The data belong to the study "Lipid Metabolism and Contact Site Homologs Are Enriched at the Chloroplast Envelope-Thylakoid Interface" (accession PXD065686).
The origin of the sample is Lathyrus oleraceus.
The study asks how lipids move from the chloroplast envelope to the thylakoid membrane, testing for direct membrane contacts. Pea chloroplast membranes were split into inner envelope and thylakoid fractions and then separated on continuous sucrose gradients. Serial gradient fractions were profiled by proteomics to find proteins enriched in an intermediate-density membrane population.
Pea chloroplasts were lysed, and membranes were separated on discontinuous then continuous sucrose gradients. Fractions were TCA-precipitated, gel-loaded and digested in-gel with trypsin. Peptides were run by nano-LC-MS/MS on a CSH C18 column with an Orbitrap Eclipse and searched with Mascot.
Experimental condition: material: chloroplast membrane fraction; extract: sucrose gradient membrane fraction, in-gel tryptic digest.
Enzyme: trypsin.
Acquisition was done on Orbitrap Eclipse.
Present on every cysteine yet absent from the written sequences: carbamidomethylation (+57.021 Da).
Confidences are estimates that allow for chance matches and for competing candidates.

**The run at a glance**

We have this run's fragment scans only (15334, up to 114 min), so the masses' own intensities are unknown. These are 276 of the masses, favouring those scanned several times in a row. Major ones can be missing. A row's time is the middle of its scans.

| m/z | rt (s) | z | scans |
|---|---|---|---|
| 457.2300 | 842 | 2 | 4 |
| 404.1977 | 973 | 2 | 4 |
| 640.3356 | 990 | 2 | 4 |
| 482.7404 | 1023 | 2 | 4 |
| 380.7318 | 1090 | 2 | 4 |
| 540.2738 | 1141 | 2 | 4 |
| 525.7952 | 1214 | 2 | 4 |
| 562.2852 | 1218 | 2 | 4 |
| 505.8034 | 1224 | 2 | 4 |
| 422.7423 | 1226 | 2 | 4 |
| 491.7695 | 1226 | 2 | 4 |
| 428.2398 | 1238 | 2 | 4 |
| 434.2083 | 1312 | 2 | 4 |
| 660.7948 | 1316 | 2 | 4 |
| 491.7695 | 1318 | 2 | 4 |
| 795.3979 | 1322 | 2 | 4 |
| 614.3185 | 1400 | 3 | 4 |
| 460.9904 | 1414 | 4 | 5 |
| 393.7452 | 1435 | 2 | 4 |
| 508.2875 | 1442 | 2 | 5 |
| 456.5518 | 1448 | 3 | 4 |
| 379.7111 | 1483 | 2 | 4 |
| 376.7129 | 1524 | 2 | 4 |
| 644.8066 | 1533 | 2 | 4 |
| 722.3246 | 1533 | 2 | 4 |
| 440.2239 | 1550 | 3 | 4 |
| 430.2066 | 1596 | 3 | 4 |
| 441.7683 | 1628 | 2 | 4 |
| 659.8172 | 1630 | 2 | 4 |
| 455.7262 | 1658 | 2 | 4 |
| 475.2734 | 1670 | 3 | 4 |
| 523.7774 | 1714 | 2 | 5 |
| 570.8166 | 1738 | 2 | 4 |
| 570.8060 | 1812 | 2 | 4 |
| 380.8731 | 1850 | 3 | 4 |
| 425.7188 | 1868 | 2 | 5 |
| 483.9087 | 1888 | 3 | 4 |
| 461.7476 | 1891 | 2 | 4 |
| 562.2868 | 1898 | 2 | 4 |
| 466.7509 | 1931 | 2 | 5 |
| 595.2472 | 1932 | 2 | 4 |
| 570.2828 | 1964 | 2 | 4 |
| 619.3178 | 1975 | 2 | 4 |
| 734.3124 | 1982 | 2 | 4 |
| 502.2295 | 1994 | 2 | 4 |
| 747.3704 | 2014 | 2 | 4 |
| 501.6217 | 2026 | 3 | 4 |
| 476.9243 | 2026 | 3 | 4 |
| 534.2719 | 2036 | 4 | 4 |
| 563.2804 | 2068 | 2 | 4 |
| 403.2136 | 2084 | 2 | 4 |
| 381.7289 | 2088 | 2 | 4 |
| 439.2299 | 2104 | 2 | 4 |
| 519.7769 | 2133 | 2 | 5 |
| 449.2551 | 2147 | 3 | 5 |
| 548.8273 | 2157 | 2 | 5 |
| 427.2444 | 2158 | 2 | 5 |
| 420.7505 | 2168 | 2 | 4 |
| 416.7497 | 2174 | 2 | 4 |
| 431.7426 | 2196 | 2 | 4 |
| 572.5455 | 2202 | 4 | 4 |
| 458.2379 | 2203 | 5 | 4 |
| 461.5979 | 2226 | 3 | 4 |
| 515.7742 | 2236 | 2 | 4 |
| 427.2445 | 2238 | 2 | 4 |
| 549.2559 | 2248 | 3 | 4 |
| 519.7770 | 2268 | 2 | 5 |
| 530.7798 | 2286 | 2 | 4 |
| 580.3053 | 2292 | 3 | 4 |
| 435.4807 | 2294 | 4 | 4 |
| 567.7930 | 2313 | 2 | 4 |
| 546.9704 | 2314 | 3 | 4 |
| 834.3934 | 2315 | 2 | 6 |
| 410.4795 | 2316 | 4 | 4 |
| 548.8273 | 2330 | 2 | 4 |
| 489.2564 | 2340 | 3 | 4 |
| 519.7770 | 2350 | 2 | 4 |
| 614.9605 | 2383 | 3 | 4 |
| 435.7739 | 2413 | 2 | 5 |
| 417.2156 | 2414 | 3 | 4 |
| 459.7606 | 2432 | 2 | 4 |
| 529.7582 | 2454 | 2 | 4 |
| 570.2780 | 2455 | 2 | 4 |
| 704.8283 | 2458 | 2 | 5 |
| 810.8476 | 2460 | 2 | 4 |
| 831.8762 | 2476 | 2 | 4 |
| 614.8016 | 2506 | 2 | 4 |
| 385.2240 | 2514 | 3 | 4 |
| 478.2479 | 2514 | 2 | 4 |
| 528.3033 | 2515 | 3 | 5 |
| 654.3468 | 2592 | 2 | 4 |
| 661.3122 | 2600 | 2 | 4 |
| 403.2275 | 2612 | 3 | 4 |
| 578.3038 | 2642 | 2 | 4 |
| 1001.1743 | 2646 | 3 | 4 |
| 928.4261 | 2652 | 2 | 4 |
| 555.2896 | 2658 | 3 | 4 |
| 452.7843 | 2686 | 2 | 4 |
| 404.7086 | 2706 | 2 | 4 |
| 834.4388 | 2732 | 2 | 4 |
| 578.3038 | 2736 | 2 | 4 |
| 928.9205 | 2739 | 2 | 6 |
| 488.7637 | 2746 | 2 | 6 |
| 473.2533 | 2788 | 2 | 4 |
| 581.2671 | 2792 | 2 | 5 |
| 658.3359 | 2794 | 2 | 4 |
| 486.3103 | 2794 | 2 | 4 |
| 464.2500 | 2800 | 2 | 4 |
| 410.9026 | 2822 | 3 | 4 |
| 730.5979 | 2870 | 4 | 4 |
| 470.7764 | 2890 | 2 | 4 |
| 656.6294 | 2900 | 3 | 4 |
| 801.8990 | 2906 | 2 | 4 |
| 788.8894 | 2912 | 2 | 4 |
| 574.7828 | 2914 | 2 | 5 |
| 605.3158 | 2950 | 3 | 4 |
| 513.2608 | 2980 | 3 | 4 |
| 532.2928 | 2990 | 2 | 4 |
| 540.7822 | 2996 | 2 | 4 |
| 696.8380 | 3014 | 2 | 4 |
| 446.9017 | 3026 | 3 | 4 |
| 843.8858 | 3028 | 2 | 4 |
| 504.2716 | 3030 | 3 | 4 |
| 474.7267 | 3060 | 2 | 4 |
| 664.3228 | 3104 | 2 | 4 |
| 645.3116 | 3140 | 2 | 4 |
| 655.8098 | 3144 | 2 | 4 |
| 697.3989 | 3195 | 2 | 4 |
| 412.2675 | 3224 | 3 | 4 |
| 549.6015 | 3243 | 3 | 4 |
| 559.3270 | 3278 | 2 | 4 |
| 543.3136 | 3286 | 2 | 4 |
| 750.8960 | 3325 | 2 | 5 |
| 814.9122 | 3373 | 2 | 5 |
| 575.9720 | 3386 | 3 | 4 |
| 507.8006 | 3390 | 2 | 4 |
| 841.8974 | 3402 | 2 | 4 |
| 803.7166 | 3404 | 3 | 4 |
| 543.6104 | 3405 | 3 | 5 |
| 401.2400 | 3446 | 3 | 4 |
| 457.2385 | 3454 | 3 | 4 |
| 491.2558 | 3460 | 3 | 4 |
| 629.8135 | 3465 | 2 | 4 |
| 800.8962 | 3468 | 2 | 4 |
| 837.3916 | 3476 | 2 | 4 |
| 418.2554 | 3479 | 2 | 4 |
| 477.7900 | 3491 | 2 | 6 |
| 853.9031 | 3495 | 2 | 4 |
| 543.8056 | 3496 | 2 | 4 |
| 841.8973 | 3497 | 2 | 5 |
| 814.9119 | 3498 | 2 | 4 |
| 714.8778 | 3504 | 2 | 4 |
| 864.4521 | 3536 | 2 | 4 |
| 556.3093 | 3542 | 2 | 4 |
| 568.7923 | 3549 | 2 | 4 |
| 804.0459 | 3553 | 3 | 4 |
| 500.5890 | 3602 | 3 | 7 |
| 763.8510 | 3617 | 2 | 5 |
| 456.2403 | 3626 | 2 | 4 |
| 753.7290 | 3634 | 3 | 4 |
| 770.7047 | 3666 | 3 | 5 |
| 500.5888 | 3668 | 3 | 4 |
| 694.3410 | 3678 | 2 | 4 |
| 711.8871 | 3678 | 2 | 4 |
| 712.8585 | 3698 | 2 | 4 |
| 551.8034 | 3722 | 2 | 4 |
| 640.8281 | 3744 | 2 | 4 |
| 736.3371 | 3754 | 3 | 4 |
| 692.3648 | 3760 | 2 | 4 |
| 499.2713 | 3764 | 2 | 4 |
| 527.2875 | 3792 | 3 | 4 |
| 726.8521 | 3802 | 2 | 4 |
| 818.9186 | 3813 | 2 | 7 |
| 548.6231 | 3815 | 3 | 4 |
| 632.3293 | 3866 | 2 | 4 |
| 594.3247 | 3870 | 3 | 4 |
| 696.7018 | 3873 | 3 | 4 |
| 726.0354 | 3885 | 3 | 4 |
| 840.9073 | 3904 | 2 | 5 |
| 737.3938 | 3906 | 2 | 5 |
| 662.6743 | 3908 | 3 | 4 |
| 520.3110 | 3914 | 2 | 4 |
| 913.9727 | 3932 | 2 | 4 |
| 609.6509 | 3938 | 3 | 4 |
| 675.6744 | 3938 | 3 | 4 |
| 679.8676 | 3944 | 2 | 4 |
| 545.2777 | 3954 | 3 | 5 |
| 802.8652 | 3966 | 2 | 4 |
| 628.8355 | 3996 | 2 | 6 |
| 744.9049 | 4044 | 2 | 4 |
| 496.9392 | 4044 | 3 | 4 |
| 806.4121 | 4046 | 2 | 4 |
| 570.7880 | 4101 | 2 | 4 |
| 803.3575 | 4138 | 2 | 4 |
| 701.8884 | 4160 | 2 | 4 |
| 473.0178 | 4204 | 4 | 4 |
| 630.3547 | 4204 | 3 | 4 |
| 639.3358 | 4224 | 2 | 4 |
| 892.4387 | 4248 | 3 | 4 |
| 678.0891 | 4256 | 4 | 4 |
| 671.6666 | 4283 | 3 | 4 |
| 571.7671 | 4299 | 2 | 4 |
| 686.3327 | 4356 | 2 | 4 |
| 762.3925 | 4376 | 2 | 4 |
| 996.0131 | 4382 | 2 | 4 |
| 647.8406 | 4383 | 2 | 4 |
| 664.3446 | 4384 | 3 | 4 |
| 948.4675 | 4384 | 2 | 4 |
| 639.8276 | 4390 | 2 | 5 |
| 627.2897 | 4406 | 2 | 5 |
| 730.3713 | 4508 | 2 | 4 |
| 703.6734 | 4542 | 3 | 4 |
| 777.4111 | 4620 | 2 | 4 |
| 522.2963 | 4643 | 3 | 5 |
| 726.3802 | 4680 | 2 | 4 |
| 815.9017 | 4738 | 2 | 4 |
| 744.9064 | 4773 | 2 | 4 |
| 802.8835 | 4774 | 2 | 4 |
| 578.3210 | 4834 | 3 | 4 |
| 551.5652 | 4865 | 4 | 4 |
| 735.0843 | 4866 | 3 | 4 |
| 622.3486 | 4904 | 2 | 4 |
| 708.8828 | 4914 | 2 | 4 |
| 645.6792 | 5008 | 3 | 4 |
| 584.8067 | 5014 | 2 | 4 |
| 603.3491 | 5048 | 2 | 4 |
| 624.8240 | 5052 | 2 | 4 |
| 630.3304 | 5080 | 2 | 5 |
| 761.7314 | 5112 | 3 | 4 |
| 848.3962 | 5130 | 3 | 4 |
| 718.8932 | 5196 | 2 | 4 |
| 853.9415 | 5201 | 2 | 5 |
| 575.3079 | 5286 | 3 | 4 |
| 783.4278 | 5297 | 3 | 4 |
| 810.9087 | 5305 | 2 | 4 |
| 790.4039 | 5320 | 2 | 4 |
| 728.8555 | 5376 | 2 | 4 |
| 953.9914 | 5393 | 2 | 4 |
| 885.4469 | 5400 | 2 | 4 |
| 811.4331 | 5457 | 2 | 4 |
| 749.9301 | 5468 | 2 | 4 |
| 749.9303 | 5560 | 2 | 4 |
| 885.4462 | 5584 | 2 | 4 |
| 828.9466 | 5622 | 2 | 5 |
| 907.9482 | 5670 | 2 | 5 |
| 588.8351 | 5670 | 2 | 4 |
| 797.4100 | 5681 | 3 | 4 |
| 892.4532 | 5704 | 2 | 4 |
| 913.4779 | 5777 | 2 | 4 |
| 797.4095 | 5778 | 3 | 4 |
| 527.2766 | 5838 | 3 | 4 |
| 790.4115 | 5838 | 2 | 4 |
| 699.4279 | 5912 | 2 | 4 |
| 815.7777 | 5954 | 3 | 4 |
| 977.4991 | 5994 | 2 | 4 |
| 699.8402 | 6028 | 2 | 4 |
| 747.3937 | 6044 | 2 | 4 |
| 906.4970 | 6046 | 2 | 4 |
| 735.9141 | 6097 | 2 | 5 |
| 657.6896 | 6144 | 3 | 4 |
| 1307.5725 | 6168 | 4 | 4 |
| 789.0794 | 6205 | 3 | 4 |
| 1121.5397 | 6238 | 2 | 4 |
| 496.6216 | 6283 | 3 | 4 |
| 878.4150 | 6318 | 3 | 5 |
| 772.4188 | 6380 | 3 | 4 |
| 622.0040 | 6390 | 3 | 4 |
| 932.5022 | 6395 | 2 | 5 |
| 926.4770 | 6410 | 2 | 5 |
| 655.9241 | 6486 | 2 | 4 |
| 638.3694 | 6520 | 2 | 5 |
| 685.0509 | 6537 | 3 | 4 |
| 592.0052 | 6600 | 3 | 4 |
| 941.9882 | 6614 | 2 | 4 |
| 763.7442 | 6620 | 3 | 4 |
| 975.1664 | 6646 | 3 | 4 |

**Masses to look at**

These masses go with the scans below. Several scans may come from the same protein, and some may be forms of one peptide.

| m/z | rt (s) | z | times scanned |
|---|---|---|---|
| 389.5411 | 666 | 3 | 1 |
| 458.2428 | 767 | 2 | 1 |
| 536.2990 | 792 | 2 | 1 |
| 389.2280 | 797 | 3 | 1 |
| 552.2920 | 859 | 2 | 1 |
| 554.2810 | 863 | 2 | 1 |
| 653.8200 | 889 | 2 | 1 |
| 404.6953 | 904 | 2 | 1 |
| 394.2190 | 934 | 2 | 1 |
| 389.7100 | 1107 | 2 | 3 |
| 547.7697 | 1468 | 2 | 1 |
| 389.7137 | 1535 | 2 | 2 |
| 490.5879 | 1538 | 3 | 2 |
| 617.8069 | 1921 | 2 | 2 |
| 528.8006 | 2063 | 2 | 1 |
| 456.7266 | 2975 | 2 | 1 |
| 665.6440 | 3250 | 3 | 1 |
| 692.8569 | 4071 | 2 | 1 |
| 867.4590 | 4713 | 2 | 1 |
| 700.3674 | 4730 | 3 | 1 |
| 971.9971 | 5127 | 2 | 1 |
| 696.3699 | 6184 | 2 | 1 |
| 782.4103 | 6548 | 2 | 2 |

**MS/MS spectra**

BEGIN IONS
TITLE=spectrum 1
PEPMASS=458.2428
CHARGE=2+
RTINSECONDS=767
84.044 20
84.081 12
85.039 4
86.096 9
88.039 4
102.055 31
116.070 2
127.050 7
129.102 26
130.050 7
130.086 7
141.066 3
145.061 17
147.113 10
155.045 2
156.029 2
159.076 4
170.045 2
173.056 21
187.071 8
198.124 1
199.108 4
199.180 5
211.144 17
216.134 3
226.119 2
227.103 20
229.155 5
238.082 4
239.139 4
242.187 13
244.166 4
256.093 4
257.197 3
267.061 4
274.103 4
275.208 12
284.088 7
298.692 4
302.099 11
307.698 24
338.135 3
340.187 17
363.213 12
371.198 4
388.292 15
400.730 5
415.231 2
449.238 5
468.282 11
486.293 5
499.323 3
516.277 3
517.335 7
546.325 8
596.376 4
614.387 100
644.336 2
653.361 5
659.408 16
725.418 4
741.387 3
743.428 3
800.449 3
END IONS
Assignment: DGEPELKK 99%
From: NAD(P)H dehydrogenase subunit CRR3, chloroplastic (KIW84_061244, A0A9D4W570)
Assigned peaks: 147.113 y1 | 275.208 y2 | 388.292 y3 | 517.335 y4 | 614.387 y5 | 307.698 y5++ | 743.428 y6 | 800.449 y7 | 400.730 y7++ | 173.056 b2 | 302.099 b3 | 129.102 y1-H2O | 130.086 y1-NH3 | 257.197 y2-H2O | 499.323 y4-H2O | 596.376 y5-H2O | 298.692 y5-H2O++ | 725.418 y6-H2O | 363.213 y6-H2O++ | 155.045 b2-H2O | 284.088 b3-H2O | 88.039 a1 | 145.061 a2 | 274.103 a3 | 449.238 p-H2O++ | 159.076 int GE-CO | 187.071 int GE | 199.108 int EP-CO | 227.103 int EP | 242.187 int LK | 340.187 int PEL | 468.282 int PELK | 84.044 imm E-H2O | 84.081 imm K-NH3 | 86.096 imm L/I | 102.055 imm E

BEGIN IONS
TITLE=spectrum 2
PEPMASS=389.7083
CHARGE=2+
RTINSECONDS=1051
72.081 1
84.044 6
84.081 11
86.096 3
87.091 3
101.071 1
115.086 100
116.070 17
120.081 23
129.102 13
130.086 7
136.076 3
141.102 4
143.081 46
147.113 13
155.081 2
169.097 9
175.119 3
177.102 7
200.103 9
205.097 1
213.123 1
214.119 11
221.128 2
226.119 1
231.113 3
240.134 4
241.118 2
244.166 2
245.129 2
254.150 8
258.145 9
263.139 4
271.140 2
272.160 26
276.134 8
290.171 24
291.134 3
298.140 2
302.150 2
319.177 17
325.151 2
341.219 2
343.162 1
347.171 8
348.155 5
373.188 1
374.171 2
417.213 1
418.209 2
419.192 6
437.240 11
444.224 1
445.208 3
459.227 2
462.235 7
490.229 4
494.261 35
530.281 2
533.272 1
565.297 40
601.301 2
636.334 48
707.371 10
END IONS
Assignment: AAAPAYSK 40%
From: RRM domain-containing protein (KIW84_046292, A0A9D4XKW7), if the peptide is right
Assigned peaks: 147.113 y1 | 565.297 y5 | 636.334 y6 | 707.371 y7 | 143.081 b2 | 214.119 b3 | 129.102 y1-H2O | 130.086 y1-NH3 | 115.086 a2 | 141.102 int AP-CO | 169.097 int AP | 240.134 int AAP | 419.192 int PAYS | 84.081 imm K-NH3 | 136.076 imm Y

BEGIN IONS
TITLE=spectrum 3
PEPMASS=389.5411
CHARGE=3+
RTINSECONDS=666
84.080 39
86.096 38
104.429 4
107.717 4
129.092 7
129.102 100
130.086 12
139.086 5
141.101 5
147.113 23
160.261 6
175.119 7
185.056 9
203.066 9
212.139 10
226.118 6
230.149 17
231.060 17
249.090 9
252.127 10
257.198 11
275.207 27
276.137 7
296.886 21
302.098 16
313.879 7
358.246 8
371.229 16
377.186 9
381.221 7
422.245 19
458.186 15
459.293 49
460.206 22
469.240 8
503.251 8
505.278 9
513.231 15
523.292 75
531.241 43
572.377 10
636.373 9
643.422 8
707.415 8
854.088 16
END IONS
Assignment: TKDDAITM[Oxidation]KK 99%
From: Uncharacterized protein (KIW84_012798, A0A9D5BIE5)
Assigned peaks: 147.113 y1 | 275.207 y2 | 422.245 y3 | 523.292 y4 | 636.373 y5 | 707.415 y6 | 469.240 y8++ | 230.149 b2 | 460.206 b4 | 531.241 b5 | 129.102 y1-H2O | 130.086 y1-NH3 | 257.198 y2-H2O | 358.246 y3-CH4SO | 459.293 y4-CH4SO | 505.278 y4-H2O | 572.377 y5-CH4SO | 212.139 b2-H2O | 513.231 b5-H2O | 203.066 int DD-CO | 231.060 int DD | 249.090 int TM[Oxidation] | 276.137 int M[Oxidation]K | 302.098 int DDA | 377.186 int TM[Oxidation]K | 84.080 imm K-NH3 | 86.096 imm L/I

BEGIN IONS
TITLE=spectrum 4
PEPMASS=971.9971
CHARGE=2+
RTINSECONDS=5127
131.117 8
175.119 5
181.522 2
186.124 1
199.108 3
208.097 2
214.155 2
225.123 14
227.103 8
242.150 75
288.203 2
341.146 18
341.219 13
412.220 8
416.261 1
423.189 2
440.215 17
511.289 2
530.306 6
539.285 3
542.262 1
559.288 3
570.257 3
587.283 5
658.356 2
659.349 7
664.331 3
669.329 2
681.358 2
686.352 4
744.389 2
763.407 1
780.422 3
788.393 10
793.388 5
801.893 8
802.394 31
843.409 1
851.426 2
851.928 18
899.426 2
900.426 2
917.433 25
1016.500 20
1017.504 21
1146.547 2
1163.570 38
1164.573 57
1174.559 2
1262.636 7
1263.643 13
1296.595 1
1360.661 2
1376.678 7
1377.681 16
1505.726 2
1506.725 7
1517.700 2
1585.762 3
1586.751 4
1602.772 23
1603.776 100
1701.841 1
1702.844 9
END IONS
Assignment: LQVPENVFVEEENQLR 99%
From: PsbP domain-containing protein 1 (KIW84_030677, A0A9D5AUA0)
Assigned peaks: 175.119 y1 | 288.203 y2 | 416.261 y3 | 530.306 y4 | 659.349 y5 | 788.393 y6 | 917.433 y7 | 1016.500 y8 | 1163.570 y9 | 1262.636 y10 | 1376.678 y11 | 1505.726 y12 | 1602.772 y13 | 801.893 y13++ | 1701.841 y14 | 851.426 y14++ | 242.150 b2 | 341.219 b3 | 681.358 b6 | 780.422 b7 | 899.426 y7-H2O | 1146.547 y9-NH3 | 1585.762 y13-NH3 | 225.123 b2-NH3 | 664.331 b6-NH3 | 214.155 a2 | 199.108 int PE-CO | 227.103 int PE | 341.146 int PEN | 440.215 int VPEN | 587.283 int PENVF | 686.352 int PENVFV | 1017.504 y8 isotope

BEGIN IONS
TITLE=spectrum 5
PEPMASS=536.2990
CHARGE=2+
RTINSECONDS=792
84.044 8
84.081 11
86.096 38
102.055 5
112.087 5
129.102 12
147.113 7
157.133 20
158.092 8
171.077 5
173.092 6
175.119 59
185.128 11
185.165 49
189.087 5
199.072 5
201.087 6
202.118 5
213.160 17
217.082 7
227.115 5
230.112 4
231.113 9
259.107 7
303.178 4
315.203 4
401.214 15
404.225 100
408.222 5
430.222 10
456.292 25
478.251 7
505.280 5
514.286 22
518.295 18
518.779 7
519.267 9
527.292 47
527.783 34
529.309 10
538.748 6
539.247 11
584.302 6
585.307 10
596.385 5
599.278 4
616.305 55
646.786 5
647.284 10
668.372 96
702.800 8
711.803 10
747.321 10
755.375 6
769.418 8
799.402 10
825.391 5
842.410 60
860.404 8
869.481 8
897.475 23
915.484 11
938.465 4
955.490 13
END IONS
Assignment: VLSRPDTQR 99%
From: Prohibitin (KIW84_056413, A0A9D4X0K8)
Assigned peaks: 175.119 y1 | 303.178 y2 | 404.225 y3 | 616.305 y5 | 430.222 y7++ | 213.160 b2 | 456.292 b4 | 668.372 b6 | 769.418 b7 | 897.475 b8 | 158.092 y1-NH3 | 599.278 y5-NH3 | 755.375 y6-NH3 | 842.410 y7-NH3 | 955.490 y8-NH3 | 478.251 y8-NH3++ | 185.165 a2 | 869.481 a8 | 527.292 p-H2O++ | 527.783 p-NH3++ | 189.087 int DT-CO | 199.072 int DT-H2O | 202.118 int TQ-CO | 217.082 int DT | 230.112 int TQ | 84.044 imm Q-NH3 | 86.096 imm L/I | 112.087 imm R-NH3

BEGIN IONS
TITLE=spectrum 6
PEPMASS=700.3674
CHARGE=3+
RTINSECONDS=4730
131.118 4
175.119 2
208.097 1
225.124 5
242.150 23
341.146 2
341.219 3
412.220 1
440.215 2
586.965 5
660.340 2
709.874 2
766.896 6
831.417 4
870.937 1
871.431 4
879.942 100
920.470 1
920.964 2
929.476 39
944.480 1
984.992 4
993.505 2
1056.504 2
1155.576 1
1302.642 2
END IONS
Against scan 4, the neutral mass is about 156.10 Da heavier. Recurring here: that scan's b2, b3 and y1. Shifted by that mass, divided by the ion's charge: scan 4's y13++ to 879.942 (y14++ here), y14++ to 929.476 (y15++ here).
Assignment: LQVPENVFVEEENQLRR 99%
From: PsbP domain-containing protein 1 (KIW84_030677, A0A9D5AUA0)
Assigned peaks: 175.119 y1 | 660.340 y10++ | 709.874 y11++ | 766.896 y12++ | 831.417 y13++ | 879.942 y14++ | 586.965 y14+++ | 929.476 y15++ | 993.505 y16++ | 242.150 b2 | 341.219 b3 | 1056.504 y8-NH3 | 1155.576 y9-NH3 | 1302.642 y10-NH3 | 870.937 y14-H2O++ | 871.431 y14-NH3++ | 920.470 y15-H2O++ | 920.964 y15-NH3++ | 984.992 y16-NH3++ | 225.124 b2-NH3 | 341.146 int PEN | 440.215 int VPEN

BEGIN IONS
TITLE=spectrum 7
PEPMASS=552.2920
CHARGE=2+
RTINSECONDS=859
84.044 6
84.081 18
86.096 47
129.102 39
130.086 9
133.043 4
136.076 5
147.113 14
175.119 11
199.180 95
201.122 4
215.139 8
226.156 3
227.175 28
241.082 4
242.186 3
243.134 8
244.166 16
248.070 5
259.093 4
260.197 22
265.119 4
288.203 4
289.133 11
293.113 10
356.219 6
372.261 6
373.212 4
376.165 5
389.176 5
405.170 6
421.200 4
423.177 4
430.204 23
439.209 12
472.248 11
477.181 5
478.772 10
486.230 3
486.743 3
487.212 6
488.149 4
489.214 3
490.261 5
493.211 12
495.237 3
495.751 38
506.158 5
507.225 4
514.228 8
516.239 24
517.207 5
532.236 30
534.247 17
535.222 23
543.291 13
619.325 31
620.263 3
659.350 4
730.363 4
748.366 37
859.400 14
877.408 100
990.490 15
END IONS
Assignment: LLEESCKPK 99%
From: Complex III subunit VI (KIW84_015778, A0A9D5BRH8)
Assigned peaks: 147.113 y1 | 244.166 y2 | 372.261 y3 | 619.325 y5 | 748.366 y6 | 877.408 y7 | 439.209 y7++ | 990.490 y8 | 495.751 y8++ | 227.175 b2 | 356.219 b3 | 129.102 y1-H2O | 130.086 y1-NH3 | 226.156 y2-H2O | 730.363 y6-H2O | 859.400 y7-H2O | 430.204 y7-H2O++ | 486.743 y8-H2O++ | 199.180 a2 | 543.291 p-H2O++ | 215.139 int LE-CO | 241.082 int EE-H2O | 243.134 int LE | 248.070 int SC | 259.093 int EE | 289.133 int CK | 376.165 int SCK | 506.158 int EESC | 84.044 imm E-H2O | 84.081 imm K-NH3 | 86.096 imm L/I | 133.043 imm C(cam)

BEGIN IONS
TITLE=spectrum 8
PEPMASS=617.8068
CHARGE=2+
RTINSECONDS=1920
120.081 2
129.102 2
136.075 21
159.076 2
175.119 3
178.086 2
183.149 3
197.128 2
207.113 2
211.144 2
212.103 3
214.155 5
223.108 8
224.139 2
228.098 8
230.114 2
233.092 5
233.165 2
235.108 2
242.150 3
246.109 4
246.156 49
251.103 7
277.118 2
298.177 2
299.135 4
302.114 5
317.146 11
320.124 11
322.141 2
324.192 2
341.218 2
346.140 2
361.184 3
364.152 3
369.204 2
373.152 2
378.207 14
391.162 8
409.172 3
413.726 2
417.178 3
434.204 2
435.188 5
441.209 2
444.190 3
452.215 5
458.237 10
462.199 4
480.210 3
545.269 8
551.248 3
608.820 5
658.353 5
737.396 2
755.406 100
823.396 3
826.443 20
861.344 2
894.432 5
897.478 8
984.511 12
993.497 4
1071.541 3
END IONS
Assignment: YSSAAPLSPN[Deamidated]AR 99%
From: PsbP domain-containing protein 5 (KIW84_050957, A0A9D5AFB2)
Assigned peaks: 175.119 y1 | 246.156 y2 | 361.184 y3 | 458.237 y4 | 545.269 y5 | 658.353 y6 | 755.406 y7 | 378.207 y7++ | 826.443 y8 | 413.726 y8++ | 897.478 y9 | 984.511 y10 | 1071.541 y11 | 251.103 b2 | 409.172 b4 | 480.210 b5 | 441.209 y4-NH3 | 737.396 y7-H2O | 369.204 y7-H2O++ | 233.092 b2-H2O | 320.124 b3-H2O | 391.162 b4-H2O | 462.199 b5-H2O | 223.108 a2 | 452.215 a5 | 159.076 int SA | 183.149 int PL-CO | 211.144 int PL | 212.103 int SAA-H2O | 228.098 int SSA-H2O | 230.114 int SAA | 246.109 int SSA | 298.177 int PLS | 317.146 int SSAA | 136.075 imm Y

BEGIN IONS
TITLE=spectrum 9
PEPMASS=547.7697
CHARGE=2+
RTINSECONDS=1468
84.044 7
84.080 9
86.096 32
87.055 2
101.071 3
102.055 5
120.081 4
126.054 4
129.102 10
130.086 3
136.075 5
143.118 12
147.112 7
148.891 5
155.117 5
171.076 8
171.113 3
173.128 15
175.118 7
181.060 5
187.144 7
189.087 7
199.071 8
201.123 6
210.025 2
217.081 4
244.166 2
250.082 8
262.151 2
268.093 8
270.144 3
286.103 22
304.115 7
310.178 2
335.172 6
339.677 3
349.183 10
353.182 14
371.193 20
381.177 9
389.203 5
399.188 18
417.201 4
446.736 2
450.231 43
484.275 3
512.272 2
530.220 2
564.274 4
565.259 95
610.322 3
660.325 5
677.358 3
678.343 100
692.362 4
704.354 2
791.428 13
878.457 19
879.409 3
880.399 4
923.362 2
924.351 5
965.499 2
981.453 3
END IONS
Assignment: ESSILN[Deamidated]TSSR 99%
From: PsbP domain-containing protein 1 (KIW84_030677, A0A9D5AUA0)
Assigned peaks: 175.118 y1 | 262.151 y2 | 349.183 y3 | 450.231 y4 | 565.259 y5 | 678.343 y6 | 339.677 y6++ | 791.428 y7 | 878.457 y8 | 965.499 y9 | 217.081 b2 | 304.115 b3 | 417.201 b4 | 660.325 y6-H2O | 199.071 b2-H2O | 286.103 b3-H2O | 399.188 b4-H2O | 512.272 b5-H2O | 102.055 a1 | 189.087 a2 | 389.203 a4 | 173.128 int SI-CO | 201.123 int SI | 84.044 imm E-H2O | 86.096 imm L/I

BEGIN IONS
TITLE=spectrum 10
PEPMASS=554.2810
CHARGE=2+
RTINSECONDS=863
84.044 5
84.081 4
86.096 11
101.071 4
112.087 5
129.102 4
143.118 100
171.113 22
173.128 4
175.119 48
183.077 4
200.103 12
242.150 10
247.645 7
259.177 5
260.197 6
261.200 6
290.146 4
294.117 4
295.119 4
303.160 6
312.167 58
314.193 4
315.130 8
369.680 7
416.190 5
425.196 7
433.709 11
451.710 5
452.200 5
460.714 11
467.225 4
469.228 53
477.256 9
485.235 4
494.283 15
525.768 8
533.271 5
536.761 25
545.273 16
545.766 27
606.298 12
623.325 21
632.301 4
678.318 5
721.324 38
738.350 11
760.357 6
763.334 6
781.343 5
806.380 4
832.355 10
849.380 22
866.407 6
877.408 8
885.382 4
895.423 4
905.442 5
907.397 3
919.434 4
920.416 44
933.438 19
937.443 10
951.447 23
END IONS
Assignment: GIAQDEYRR 99%
From: Uncharacterized protein (KIW84_013192, A0A9D5BJP3)
Assigned peaks: 175.119 y1 | 494.283 y3 | 623.325 y4 | 312.167 y4++ | 738.350 y5 | 369.680 y5++ | 866.407 y6 | 433.709 y6++ | 937.443 y7 | 469.228 y7++ | 525.768 y8++ | 171.113 b2 | 242.150 b3 | 485.235 b5 | 933.438 b8 | 467.225 b8++ | 314.193 y2-NH3 | 477.256 y3-NH3 | 606.298 y4-NH3 | 303.160 y4-H2O++ | 721.324 y5-NH3 | 849.380 y6-NH3 | 425.196 y6-NH3++ | 919.434 y7-H2O | 920.416 y7-NH3 | 460.714 y7-NH3++ | 143.118 a2 | 905.442 a8 | 545.273 p-H2O++ | 545.766 p-NH3++ | 200.103 int AQ | 315.130 int AQD | 84.044 imm E-H2O | 86.096 imm L/I | 101.071 imm Q | 112.087 imm R-NH3

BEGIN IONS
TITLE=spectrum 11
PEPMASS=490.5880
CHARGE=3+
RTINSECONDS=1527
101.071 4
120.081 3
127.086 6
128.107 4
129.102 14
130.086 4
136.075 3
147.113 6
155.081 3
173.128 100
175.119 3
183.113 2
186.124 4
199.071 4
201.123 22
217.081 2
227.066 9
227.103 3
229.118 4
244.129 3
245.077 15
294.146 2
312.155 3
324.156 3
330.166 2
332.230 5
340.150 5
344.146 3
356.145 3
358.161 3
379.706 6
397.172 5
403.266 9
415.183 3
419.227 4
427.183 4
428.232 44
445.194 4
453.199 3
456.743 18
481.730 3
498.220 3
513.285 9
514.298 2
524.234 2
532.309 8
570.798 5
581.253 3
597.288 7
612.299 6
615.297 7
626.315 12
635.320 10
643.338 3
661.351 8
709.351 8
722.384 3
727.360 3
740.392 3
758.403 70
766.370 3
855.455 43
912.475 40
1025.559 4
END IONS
Assignment: TVEDLGPPEEAGKK 99%
From: PsbP domain-containing protein 1 (KIW84_030677, A0A9D5AUA0)
Assigned peaks: 147.113 y1 | 332.230 y3 | 403.266 y4 | 532.309 y5 | 661.351 y6 | 758.403 y7 | 379.706 y7++ | 855.455 y8 | 428.232 y8++ | 912.475 y9 | 456.743 y9++ | 1025.559 y10 | 513.285 y10++ | 570.798 y11++ | 635.320 y12++ | 201.123 b2 | 330.166 b3 | 445.194 b4 | 615.297 b6 | 129.102 y1-H2O | 130.086 y1-NH3 | 514.298 y5-H2O | 643.338 y6-H2O | 740.392 y7-H2O | 419.227 y8-H2O++ | 626.315 y12-H2O++ | 183.113 b2-H2O | 312.155 b3-H2O | 427.183 b4-H2O | 597.288 b6-H2O | 173.128 a2 | 127.086 int GP-CO | 155.081 int GP | 186.124 int GK | 217.081 int ED-CO | 227.066 int ED-H2O | 227.103 int PE | 229.118 int VE | 245.077 int ED | 324.156 int PPE | 340.150 int EDL-H2O | 344.146 int VED | 356.145 int PEE | 358.161 int EDL | 415.183 int EDLG | 453.199 int PPEE | 524.234 int PPEEA | 581.253 int PPEEAG | 612.299 int PEEAGK

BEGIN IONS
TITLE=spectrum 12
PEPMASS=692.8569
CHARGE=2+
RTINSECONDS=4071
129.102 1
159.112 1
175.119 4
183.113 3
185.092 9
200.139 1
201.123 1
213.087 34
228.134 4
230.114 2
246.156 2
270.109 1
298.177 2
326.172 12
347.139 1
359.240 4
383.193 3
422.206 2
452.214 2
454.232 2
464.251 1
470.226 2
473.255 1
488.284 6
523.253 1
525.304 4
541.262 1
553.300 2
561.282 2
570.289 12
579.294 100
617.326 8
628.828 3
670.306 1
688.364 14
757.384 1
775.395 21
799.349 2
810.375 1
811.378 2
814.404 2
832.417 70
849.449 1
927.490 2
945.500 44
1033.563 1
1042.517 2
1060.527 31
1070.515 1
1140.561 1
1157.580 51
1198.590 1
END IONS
Assignment: none found

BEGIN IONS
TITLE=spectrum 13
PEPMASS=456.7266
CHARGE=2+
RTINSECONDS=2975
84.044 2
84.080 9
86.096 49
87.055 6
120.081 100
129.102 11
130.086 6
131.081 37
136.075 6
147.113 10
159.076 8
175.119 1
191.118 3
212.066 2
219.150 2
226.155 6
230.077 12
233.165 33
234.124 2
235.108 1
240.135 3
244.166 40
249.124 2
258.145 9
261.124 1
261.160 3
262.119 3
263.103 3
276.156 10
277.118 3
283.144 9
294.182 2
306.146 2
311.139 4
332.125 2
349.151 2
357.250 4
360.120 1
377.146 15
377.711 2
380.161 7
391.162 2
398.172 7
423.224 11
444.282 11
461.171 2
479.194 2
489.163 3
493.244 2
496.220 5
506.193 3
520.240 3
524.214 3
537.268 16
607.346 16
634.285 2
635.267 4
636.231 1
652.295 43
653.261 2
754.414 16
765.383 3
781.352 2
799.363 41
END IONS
Assignment: LFDNFEK 99%
From: Uncharacterized protein (KIW84_057006, A0A9D5AHJ7)
Assigned peaks: 147.113 y1 | 276.156 y2 | 423.224 y3 | 537.268 y4 | 652.295 y5 | 799.363 y6 | 261.160 b2 | 129.102 y1-H2O | 130.086 y1-NH3 | 258.145 y2-H2O | 520.240 y4-NH3 | 634.285 y5-H2O | 635.267 y5-NH3 | 781.352 y6-H2O | 233.165 a2 | 230.077 int DN | 234.124 int NF-CO | 235.108 int FD-CO | 249.124 int FE-CO | 262.119 int NF | 263.103 int FD | 277.118 int FE | 377.146 int FDN | 391.162 int NFE | 524.214 int FDNF | 84.044 imm E-H2O | 84.080 imm K-NH3 | 86.096 imm L/I | 87.055 imm N | 120.081 imm F

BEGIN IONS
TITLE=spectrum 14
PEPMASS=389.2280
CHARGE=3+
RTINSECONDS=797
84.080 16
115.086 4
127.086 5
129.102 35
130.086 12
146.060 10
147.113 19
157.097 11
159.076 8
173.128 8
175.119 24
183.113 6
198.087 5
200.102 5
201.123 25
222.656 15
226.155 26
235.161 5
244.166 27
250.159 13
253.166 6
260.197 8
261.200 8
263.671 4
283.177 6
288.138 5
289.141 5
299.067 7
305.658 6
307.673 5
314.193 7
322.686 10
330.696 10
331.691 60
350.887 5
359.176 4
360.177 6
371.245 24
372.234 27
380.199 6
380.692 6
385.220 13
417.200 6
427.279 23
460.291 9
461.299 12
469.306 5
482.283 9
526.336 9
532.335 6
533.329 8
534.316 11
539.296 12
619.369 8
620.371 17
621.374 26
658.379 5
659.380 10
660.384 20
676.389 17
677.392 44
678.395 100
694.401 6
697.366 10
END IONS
Assignment: DLRPGTGPKPK 99%
From: peptidylprolyl isomerase (KIW84_036278, A0A9D4Y465)
Assigned peaks: 147.113 y1 | 244.166 y2 | 235.161 y4++ | 526.336 y5 | 263.671 y5++ | 314.193 y6++ | 350.887 y10+++ | 385.220 b3 | 539.296 b5 | 697.366 b7 | 129.102 y1-H2O | 130.086 y1-NH3 | 226.155 y2-H2O | 201.123 a2 | 84.080 imm K-NH3

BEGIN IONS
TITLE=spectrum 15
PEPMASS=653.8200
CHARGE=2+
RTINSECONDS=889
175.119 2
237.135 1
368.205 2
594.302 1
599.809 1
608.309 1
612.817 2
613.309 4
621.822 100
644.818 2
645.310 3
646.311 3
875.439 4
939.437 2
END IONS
Assignment: GGPRPM[Oxidation]TFSGQR 90%
From: peptidylprolyl isomerase (KIW84_036278, A0A9D4Y465)
Assigned peaks: 175.119 y1 | 594.302 y5 | 939.437 y8 | 368.205 b4 | 875.439 y8-CH4SO | 621.822 p-CH4SO++ | 644.818 p-H2O++ | 645.310 p-NH3++

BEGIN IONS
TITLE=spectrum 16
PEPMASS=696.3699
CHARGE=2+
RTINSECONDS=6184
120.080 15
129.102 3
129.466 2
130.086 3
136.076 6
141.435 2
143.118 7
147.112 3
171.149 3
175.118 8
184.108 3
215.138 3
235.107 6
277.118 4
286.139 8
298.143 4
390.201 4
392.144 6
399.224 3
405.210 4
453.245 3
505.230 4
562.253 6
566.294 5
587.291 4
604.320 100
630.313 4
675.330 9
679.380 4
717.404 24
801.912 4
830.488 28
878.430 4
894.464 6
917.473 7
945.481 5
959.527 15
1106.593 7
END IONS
Assignment: GLDFELIPFGAGR 99%
From: Uncharacterized protein (KIW84_072919, A0A9D4VNJ3)
Assigned peaks: 175.118 y1 | 604.320 y6 | 717.404 y7 | 830.488 y8 | 959.527 y9 | 1106.593 y10 | 286.139 b3 | 562.253 b5 | 675.330 b6 | 587.291 y6-NH3 | 143.118 a2 | 277.118 int FE | 390.201 int FEL | 392.144 int DFE | 505.230 int LDFE | 120.080 imm F

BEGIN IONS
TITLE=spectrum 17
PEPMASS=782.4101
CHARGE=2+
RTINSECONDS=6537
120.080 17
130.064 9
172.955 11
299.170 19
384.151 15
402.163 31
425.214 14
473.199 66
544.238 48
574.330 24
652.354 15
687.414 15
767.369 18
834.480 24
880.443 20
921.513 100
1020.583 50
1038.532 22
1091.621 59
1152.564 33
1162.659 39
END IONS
Assignment: [Acetyl]-GSSQAAVSFLTNLAR 99%
From: a variant or close relative of Prohibitin (KIW84_056413, A0A9D4X0K8)
Assigned peaks: 574.330 y5 | 687.414 y6 | 834.480 y7 | 921.513 y8 | 1020.583 y9 | 1091.621 y10 | 1162.659 y11 | 402.163 b4 | 473.199 b5 | 544.238 b6 | 384.151 b4-H2O | 299.170 int NLA | 120.080 imm F

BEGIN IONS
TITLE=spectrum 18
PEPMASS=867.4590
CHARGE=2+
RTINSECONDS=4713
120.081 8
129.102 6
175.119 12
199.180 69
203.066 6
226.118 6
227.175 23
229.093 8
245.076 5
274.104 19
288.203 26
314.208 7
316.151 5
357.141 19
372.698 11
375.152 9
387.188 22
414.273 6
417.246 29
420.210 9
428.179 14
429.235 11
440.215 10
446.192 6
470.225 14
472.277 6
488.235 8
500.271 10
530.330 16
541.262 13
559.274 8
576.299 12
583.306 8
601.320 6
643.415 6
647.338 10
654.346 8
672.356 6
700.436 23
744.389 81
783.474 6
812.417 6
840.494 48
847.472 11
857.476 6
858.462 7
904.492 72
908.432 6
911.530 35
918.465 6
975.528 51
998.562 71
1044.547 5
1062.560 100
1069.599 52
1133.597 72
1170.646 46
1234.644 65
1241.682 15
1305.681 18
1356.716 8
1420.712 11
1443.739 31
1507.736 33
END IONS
Assignment: LISDATASAGM[Oxidation]GLIELR 99%
From: Prohibitin (KIW84_056413, A0A9D4X0K8)
Assigned peaks: 175.119 y1 | 288.203 y2 | 417.246 y3 | 530.330 y4 | 643.415 y5 | 700.436 y6 | 847.472 y7 | 904.492 y8 | 975.528 y9 | 1062.560 y10 | 1133.597 y11 | 1234.644 y12 | 1305.681 y13 | 1420.712 y14 | 1507.736 y15 | 227.175 b2 | 314.208 b3 | 429.235 b4 | 500.271 b5 | 601.320 b6 | 672.356 b7 | 783.474 y7-CH4SO | 840.494 y8-CH4SO | 911.530 y9-CH4SO | 998.562 y10-CH4SO | 1044.547 y10-H2O | 1069.599 y11-CH4SO | 1170.646 y12-CH4SO | 1241.682 y13-CH4SO | 1356.716 y14-CH4SO | 1443.739 y15-CH4SO | 583.306 b6-H2O | 654.346 b7-H2O | 812.417 b9-H2O | 199.180 a2 | 472.277 a5 | 858.462 p-H2O++ | 203.066 int SD | 274.104 int SDA | 316.151 int ISD | 375.152 int SDAT | 387.188 int ISDA

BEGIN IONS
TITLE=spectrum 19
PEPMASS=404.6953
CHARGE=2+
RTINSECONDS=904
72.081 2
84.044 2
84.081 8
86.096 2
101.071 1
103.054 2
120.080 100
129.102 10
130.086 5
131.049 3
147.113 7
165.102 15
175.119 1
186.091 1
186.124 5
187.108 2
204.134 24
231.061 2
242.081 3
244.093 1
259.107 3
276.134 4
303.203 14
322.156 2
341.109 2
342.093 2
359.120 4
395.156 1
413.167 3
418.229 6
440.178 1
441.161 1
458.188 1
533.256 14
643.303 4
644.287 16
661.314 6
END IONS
Assignment: FQDDVGK 99%
From: Translation initiation factor IF-3 (KIW84_040294, A0A9D5APJ7)
Assigned peaks: 147.113 y1 | 204.134 y2 | 303.203 y3 | 418.229 y4 | 533.256 y5 | 661.314 y6 | 276.134 b2 | 129.102 y1-H2O | 130.086 y1-NH3 | 186.124 y2-H2O | 187.108 y2-NH3 | 643.303 y6-H2O | 644.287 y6-NH3 | 322.156 y6-H2O++ | 259.107 b2-NH3 | 231.061 int DD | 244.093 int QD | 359.120 int QDD | 458.188 int QDDV | 72.081 imm V | 84.044 imm Q-NH3 | 84.081 imm K-NH3 | 101.071 imm Q | 120.080 imm F

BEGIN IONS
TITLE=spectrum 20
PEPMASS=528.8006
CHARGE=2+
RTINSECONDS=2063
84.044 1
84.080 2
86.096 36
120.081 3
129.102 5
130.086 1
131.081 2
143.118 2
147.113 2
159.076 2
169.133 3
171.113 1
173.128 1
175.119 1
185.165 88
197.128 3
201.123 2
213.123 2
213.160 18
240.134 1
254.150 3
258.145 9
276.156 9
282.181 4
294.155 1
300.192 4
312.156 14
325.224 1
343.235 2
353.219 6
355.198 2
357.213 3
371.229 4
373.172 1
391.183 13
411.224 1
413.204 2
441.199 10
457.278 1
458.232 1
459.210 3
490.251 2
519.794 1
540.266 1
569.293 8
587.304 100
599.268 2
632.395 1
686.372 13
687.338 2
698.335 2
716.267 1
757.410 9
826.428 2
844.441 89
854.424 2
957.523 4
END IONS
Assignment: VISAVPVDEK 99%
From: Uncharacterized protein (KIW84_057006, A0A9D5AHJ7)
Assigned peaks: 147.113 y1 | 276.156 y2 | 391.183 y3 | 490.251 y4 | 587.304 y5 | 294.155 y5++ | 686.372 y6 | 757.410 y7 | 844.441 y8 | 957.523 y9 | 213.160 b2 | 300.192 b3 | 371.229 b4 | 129.102 y1-H2O | 130.086 y1-NH3 | 258.145 y2-H2O | 373.172 y3-H2O | 569.293 y5-H2O | 826.428 y8-H2O | 282.181 b3-H2O | 353.219 b4-H2O | 185.165 a2 | 343.235 a4 | 519.794 p-H2O++ | 131.081 int SA-CO | 143.118 int AV-CO | 159.076 int SA | 169.133 int VP-CO | 171.113 int AV | 173.128 int IS-CO | 197.128 int VP | 201.123 int IS | 312.156 int PVD | 355.198 int SAVP | 411.224 int VPVD | 441.199 int PVDE | 84.044 imm E-H2O | 84.080 imm K-NH3 | 86.096 imm L/I

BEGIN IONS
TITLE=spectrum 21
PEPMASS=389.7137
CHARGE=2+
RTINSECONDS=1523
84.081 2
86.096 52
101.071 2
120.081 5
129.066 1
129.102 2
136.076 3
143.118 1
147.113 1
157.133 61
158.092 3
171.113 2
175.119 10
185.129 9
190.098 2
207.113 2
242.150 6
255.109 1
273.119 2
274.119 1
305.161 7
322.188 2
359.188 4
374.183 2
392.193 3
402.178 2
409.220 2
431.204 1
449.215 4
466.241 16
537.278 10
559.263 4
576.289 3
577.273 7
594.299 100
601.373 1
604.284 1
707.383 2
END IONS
Assignment: ALGAGSFR 99%
From: NAD(P)H dehydrogenase subunit CRR3, chloroplastic (KIW84_061244, A0A9D4W570)
Assigned peaks: 175.119 y1 | 322.188 y2 | 409.220 y3 | 466.241 y4 | 537.278 y5 | 594.299 y6 | 707.383 y7 | 185.129 b2 | 242.150 b3 | 158.092 y1-NH3 | 305.161 y2-NH3 | 392.193 y3-NH3 | 449.215 y4-NH3 | 576.289 y6-H2O | 577.273 y6-NH3 | 157.133 a2 | 101.071 int GA-CO | 129.066 int GA | 143.118 int LG-CO | 171.113 int LG | 273.119 int GAGS | 86.096 imm L/I | 120.081 imm F

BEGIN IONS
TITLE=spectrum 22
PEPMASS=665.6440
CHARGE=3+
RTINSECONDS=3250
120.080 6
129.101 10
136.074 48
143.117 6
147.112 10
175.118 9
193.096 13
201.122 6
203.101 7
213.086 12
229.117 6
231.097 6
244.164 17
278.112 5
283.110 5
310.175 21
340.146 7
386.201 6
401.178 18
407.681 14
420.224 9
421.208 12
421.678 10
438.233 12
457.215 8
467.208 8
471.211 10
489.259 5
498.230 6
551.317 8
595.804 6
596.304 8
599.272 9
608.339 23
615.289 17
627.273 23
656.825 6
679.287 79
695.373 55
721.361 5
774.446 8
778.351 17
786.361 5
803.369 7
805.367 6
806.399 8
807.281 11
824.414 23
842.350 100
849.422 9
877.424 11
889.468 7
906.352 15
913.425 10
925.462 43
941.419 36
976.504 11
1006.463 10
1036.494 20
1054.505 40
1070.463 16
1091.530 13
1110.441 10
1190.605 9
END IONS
Assignment: M[Oxidation]RYPDYVETESGLQYK 99%
From: peptidylprolyl isomerase (KIW84_036278, A0A9D4Y465)
Assigned peaks: 147.112 y1 | 310.175 y2 | 438.233 y3 | 551.317 y4 | 608.339 y5 | 695.373 y6 | 824.414 y7 | 925.462 y8 | 1054.505 y9 | 467.208 b3 | 679.287 b5 | 340.146 b5++ | 842.350 b6 | 421.678 b6++ | 941.419 b7 | 471.211 b7++ | 1070.463 b8 | 129.101 y1-H2O | 420.224 y3-H2O | 421.208 y3-NH3 | 806.399 y7-H2O | 1036.494 y9-H2O | 615.289 b5-CH4SO | 778.351 b6-CH4SO | 877.424 b7-CH4SO | 1006.463 b8-CH4SO | 913.425 a7 | 201.122 int VE-CO | 203.101 int ET-CO | 213.086 int PD | 229.117 int VE | 231.097 int ET | 386.201 int SGLQ | 136.074 imm Y

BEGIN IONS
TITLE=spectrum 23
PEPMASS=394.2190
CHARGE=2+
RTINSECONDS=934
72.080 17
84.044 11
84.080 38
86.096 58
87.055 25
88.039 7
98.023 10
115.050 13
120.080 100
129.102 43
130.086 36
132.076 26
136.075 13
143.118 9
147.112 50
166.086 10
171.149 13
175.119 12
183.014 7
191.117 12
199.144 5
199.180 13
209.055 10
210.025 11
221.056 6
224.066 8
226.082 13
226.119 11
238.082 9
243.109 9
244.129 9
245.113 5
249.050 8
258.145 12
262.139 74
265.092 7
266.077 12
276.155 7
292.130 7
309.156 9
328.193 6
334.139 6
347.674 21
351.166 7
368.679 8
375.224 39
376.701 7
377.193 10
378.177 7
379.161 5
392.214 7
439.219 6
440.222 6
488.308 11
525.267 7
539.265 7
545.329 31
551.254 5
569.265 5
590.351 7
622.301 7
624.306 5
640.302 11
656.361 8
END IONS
Assignment: NQGLIDK 99%
From: peptidylprolyl isomerase (KIW84_036278, A0A9D4Y465)
Assigned peaks: 147.112 y1 | 262.139 y2 | 375.224 y3 | 488.308 y4 | 545.329 y5 | 243.109 b2 | 129.102 y1-H2O | 130.086 y1-NH3 | 244.129 y2-H2O | 245.113 y2-NH3 | 656.361 y6-NH3 | 328.193 y6-H2O++ | 226.082 b2-NH3 | 87.055 a1 | 84.044 imm Q-NH3 | 84.080 imm K-NH3 | 86.096 imm L/I | 88.039 imm D

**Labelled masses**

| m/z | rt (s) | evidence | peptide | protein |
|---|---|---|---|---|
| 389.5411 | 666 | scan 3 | TKDDAITM[Oxidation]KK | Uncharacterized protein (A0A9D5BIE5) |
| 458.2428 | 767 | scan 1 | DGEPELKK | NAD(P)H dehydrogenase subunit CRR3, chloroplastic (A0A9D4W570) |
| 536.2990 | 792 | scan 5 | VLSRPDTQR | Prohibitin (A0A9D4X0K8) |
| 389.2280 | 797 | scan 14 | DLRPGTGPKPK | peptidylprolyl isomerase (A0A9D4Y465) |
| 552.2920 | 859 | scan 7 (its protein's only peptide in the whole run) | LLEESCKPK | Complex III subunit VI (A0A9D5BRH8) (rests on one peptide) |
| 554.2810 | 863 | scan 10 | GIAQDEYRR | Uncharacterized protein (A0A9D5BJP3) |
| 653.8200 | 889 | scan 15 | GGPRPM[Oxidation]TFSGQR | peptidylprolyl isomerase (A0A9D4Y465) |
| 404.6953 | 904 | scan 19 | FQDDVGK | Translation initiation factor IF-3 (A0A9D5APJ7) |
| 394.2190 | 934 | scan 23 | NQGLIDK | peptidylprolyl isomerase (A0A9D4Y465) |
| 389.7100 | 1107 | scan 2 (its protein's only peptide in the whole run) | AAAPAYSK (only a guess) | RRM domain-containing protein (A0A9D4XKW7), if the peptide is right (rests on one peptide) |
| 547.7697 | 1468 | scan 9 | ESSILN[Deamidated]TSSR | PsbP domain-containing protein 1 (A0A9D5AUA0) |
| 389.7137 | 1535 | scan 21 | ALGAGSFR | NAD(P)H dehydrogenase subunit CRR3, chloroplastic (A0A9D4W570) |
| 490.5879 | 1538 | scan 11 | TVEDLGPPEEAGKK | PsbP domain-containing protein 1 (A0A9D5AUA0) |
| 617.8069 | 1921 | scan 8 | YSSAAPLSPN[Deamidated]AR | PsbP domain-containing protein 5 (A0A9D5AFB2) |
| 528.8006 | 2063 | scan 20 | VISAVPVDEK | Uncharacterized protein (A0A9D5AHJ7) |
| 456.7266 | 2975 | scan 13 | LFDNFEK | Uncharacterized protein (A0A9D5AHJ7) |
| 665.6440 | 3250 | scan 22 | M[Oxidation]RYPDYVETESGLQYK | peptidylprolyl isomerase (A0A9D4Y465) |
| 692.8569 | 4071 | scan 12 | no label | - |
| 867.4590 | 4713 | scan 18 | LISDATASAGM[Oxidation]GLIELR | Prohibitin (A0A9D4X0K8) |
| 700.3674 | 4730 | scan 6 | LQVPENVFVEEENQLRR | PsbP domain-containing protein 1 (A0A9D5AUA0) |
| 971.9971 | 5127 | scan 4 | LQVPENVFVEEENQLR | PsbP domain-containing protein 1 (A0A9D5AUA0) |
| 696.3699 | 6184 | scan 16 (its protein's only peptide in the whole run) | GLDFELIPFGAGR | Uncharacterized protein (A0A9D4VNJ3) (rests on one peptide) |
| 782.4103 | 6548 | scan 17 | [Acetyl]-GSSQAAVSFLTNLAR | a variant or close relative of Prohibitin (A0A9D4X0K8) |

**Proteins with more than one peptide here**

- Scans 1 and 21: 2 peptides of NAD(P)H dehydrogenase subunit CRR3, chloroplastic (KIW84_061244, A0A9D4W570). These scans cover residues 101-116 of its 204 residues.
- Scans 4, 6, 9 and 11: 4 peptides of PsbP domain-containing protein 1 (KIW84_030677, A0A9D5AUA0). These scans cover residues 124-137, 156-165 and 222-238 of its 250 residues.
- Scans 5, 17 and 18: 3 peptides of Prohibitin (KIW84_056413, A0A9D4X0K8) or of its close relatives.
- Scans 13 and 20: 2 peptides of Uncharacterized protein (KIW84_057006, A0A9D5AHJ7). These scans cover residues 167-176 and 186-192 of its 230 residues.
- Scans 14, 15, 22 and 23: 4 peptides of peptidylprolyl isomerase (KIW84_036278, A0A9D4Y465). These scans cover residues 83-109, 193-204 and 212-218 of its 232 residues.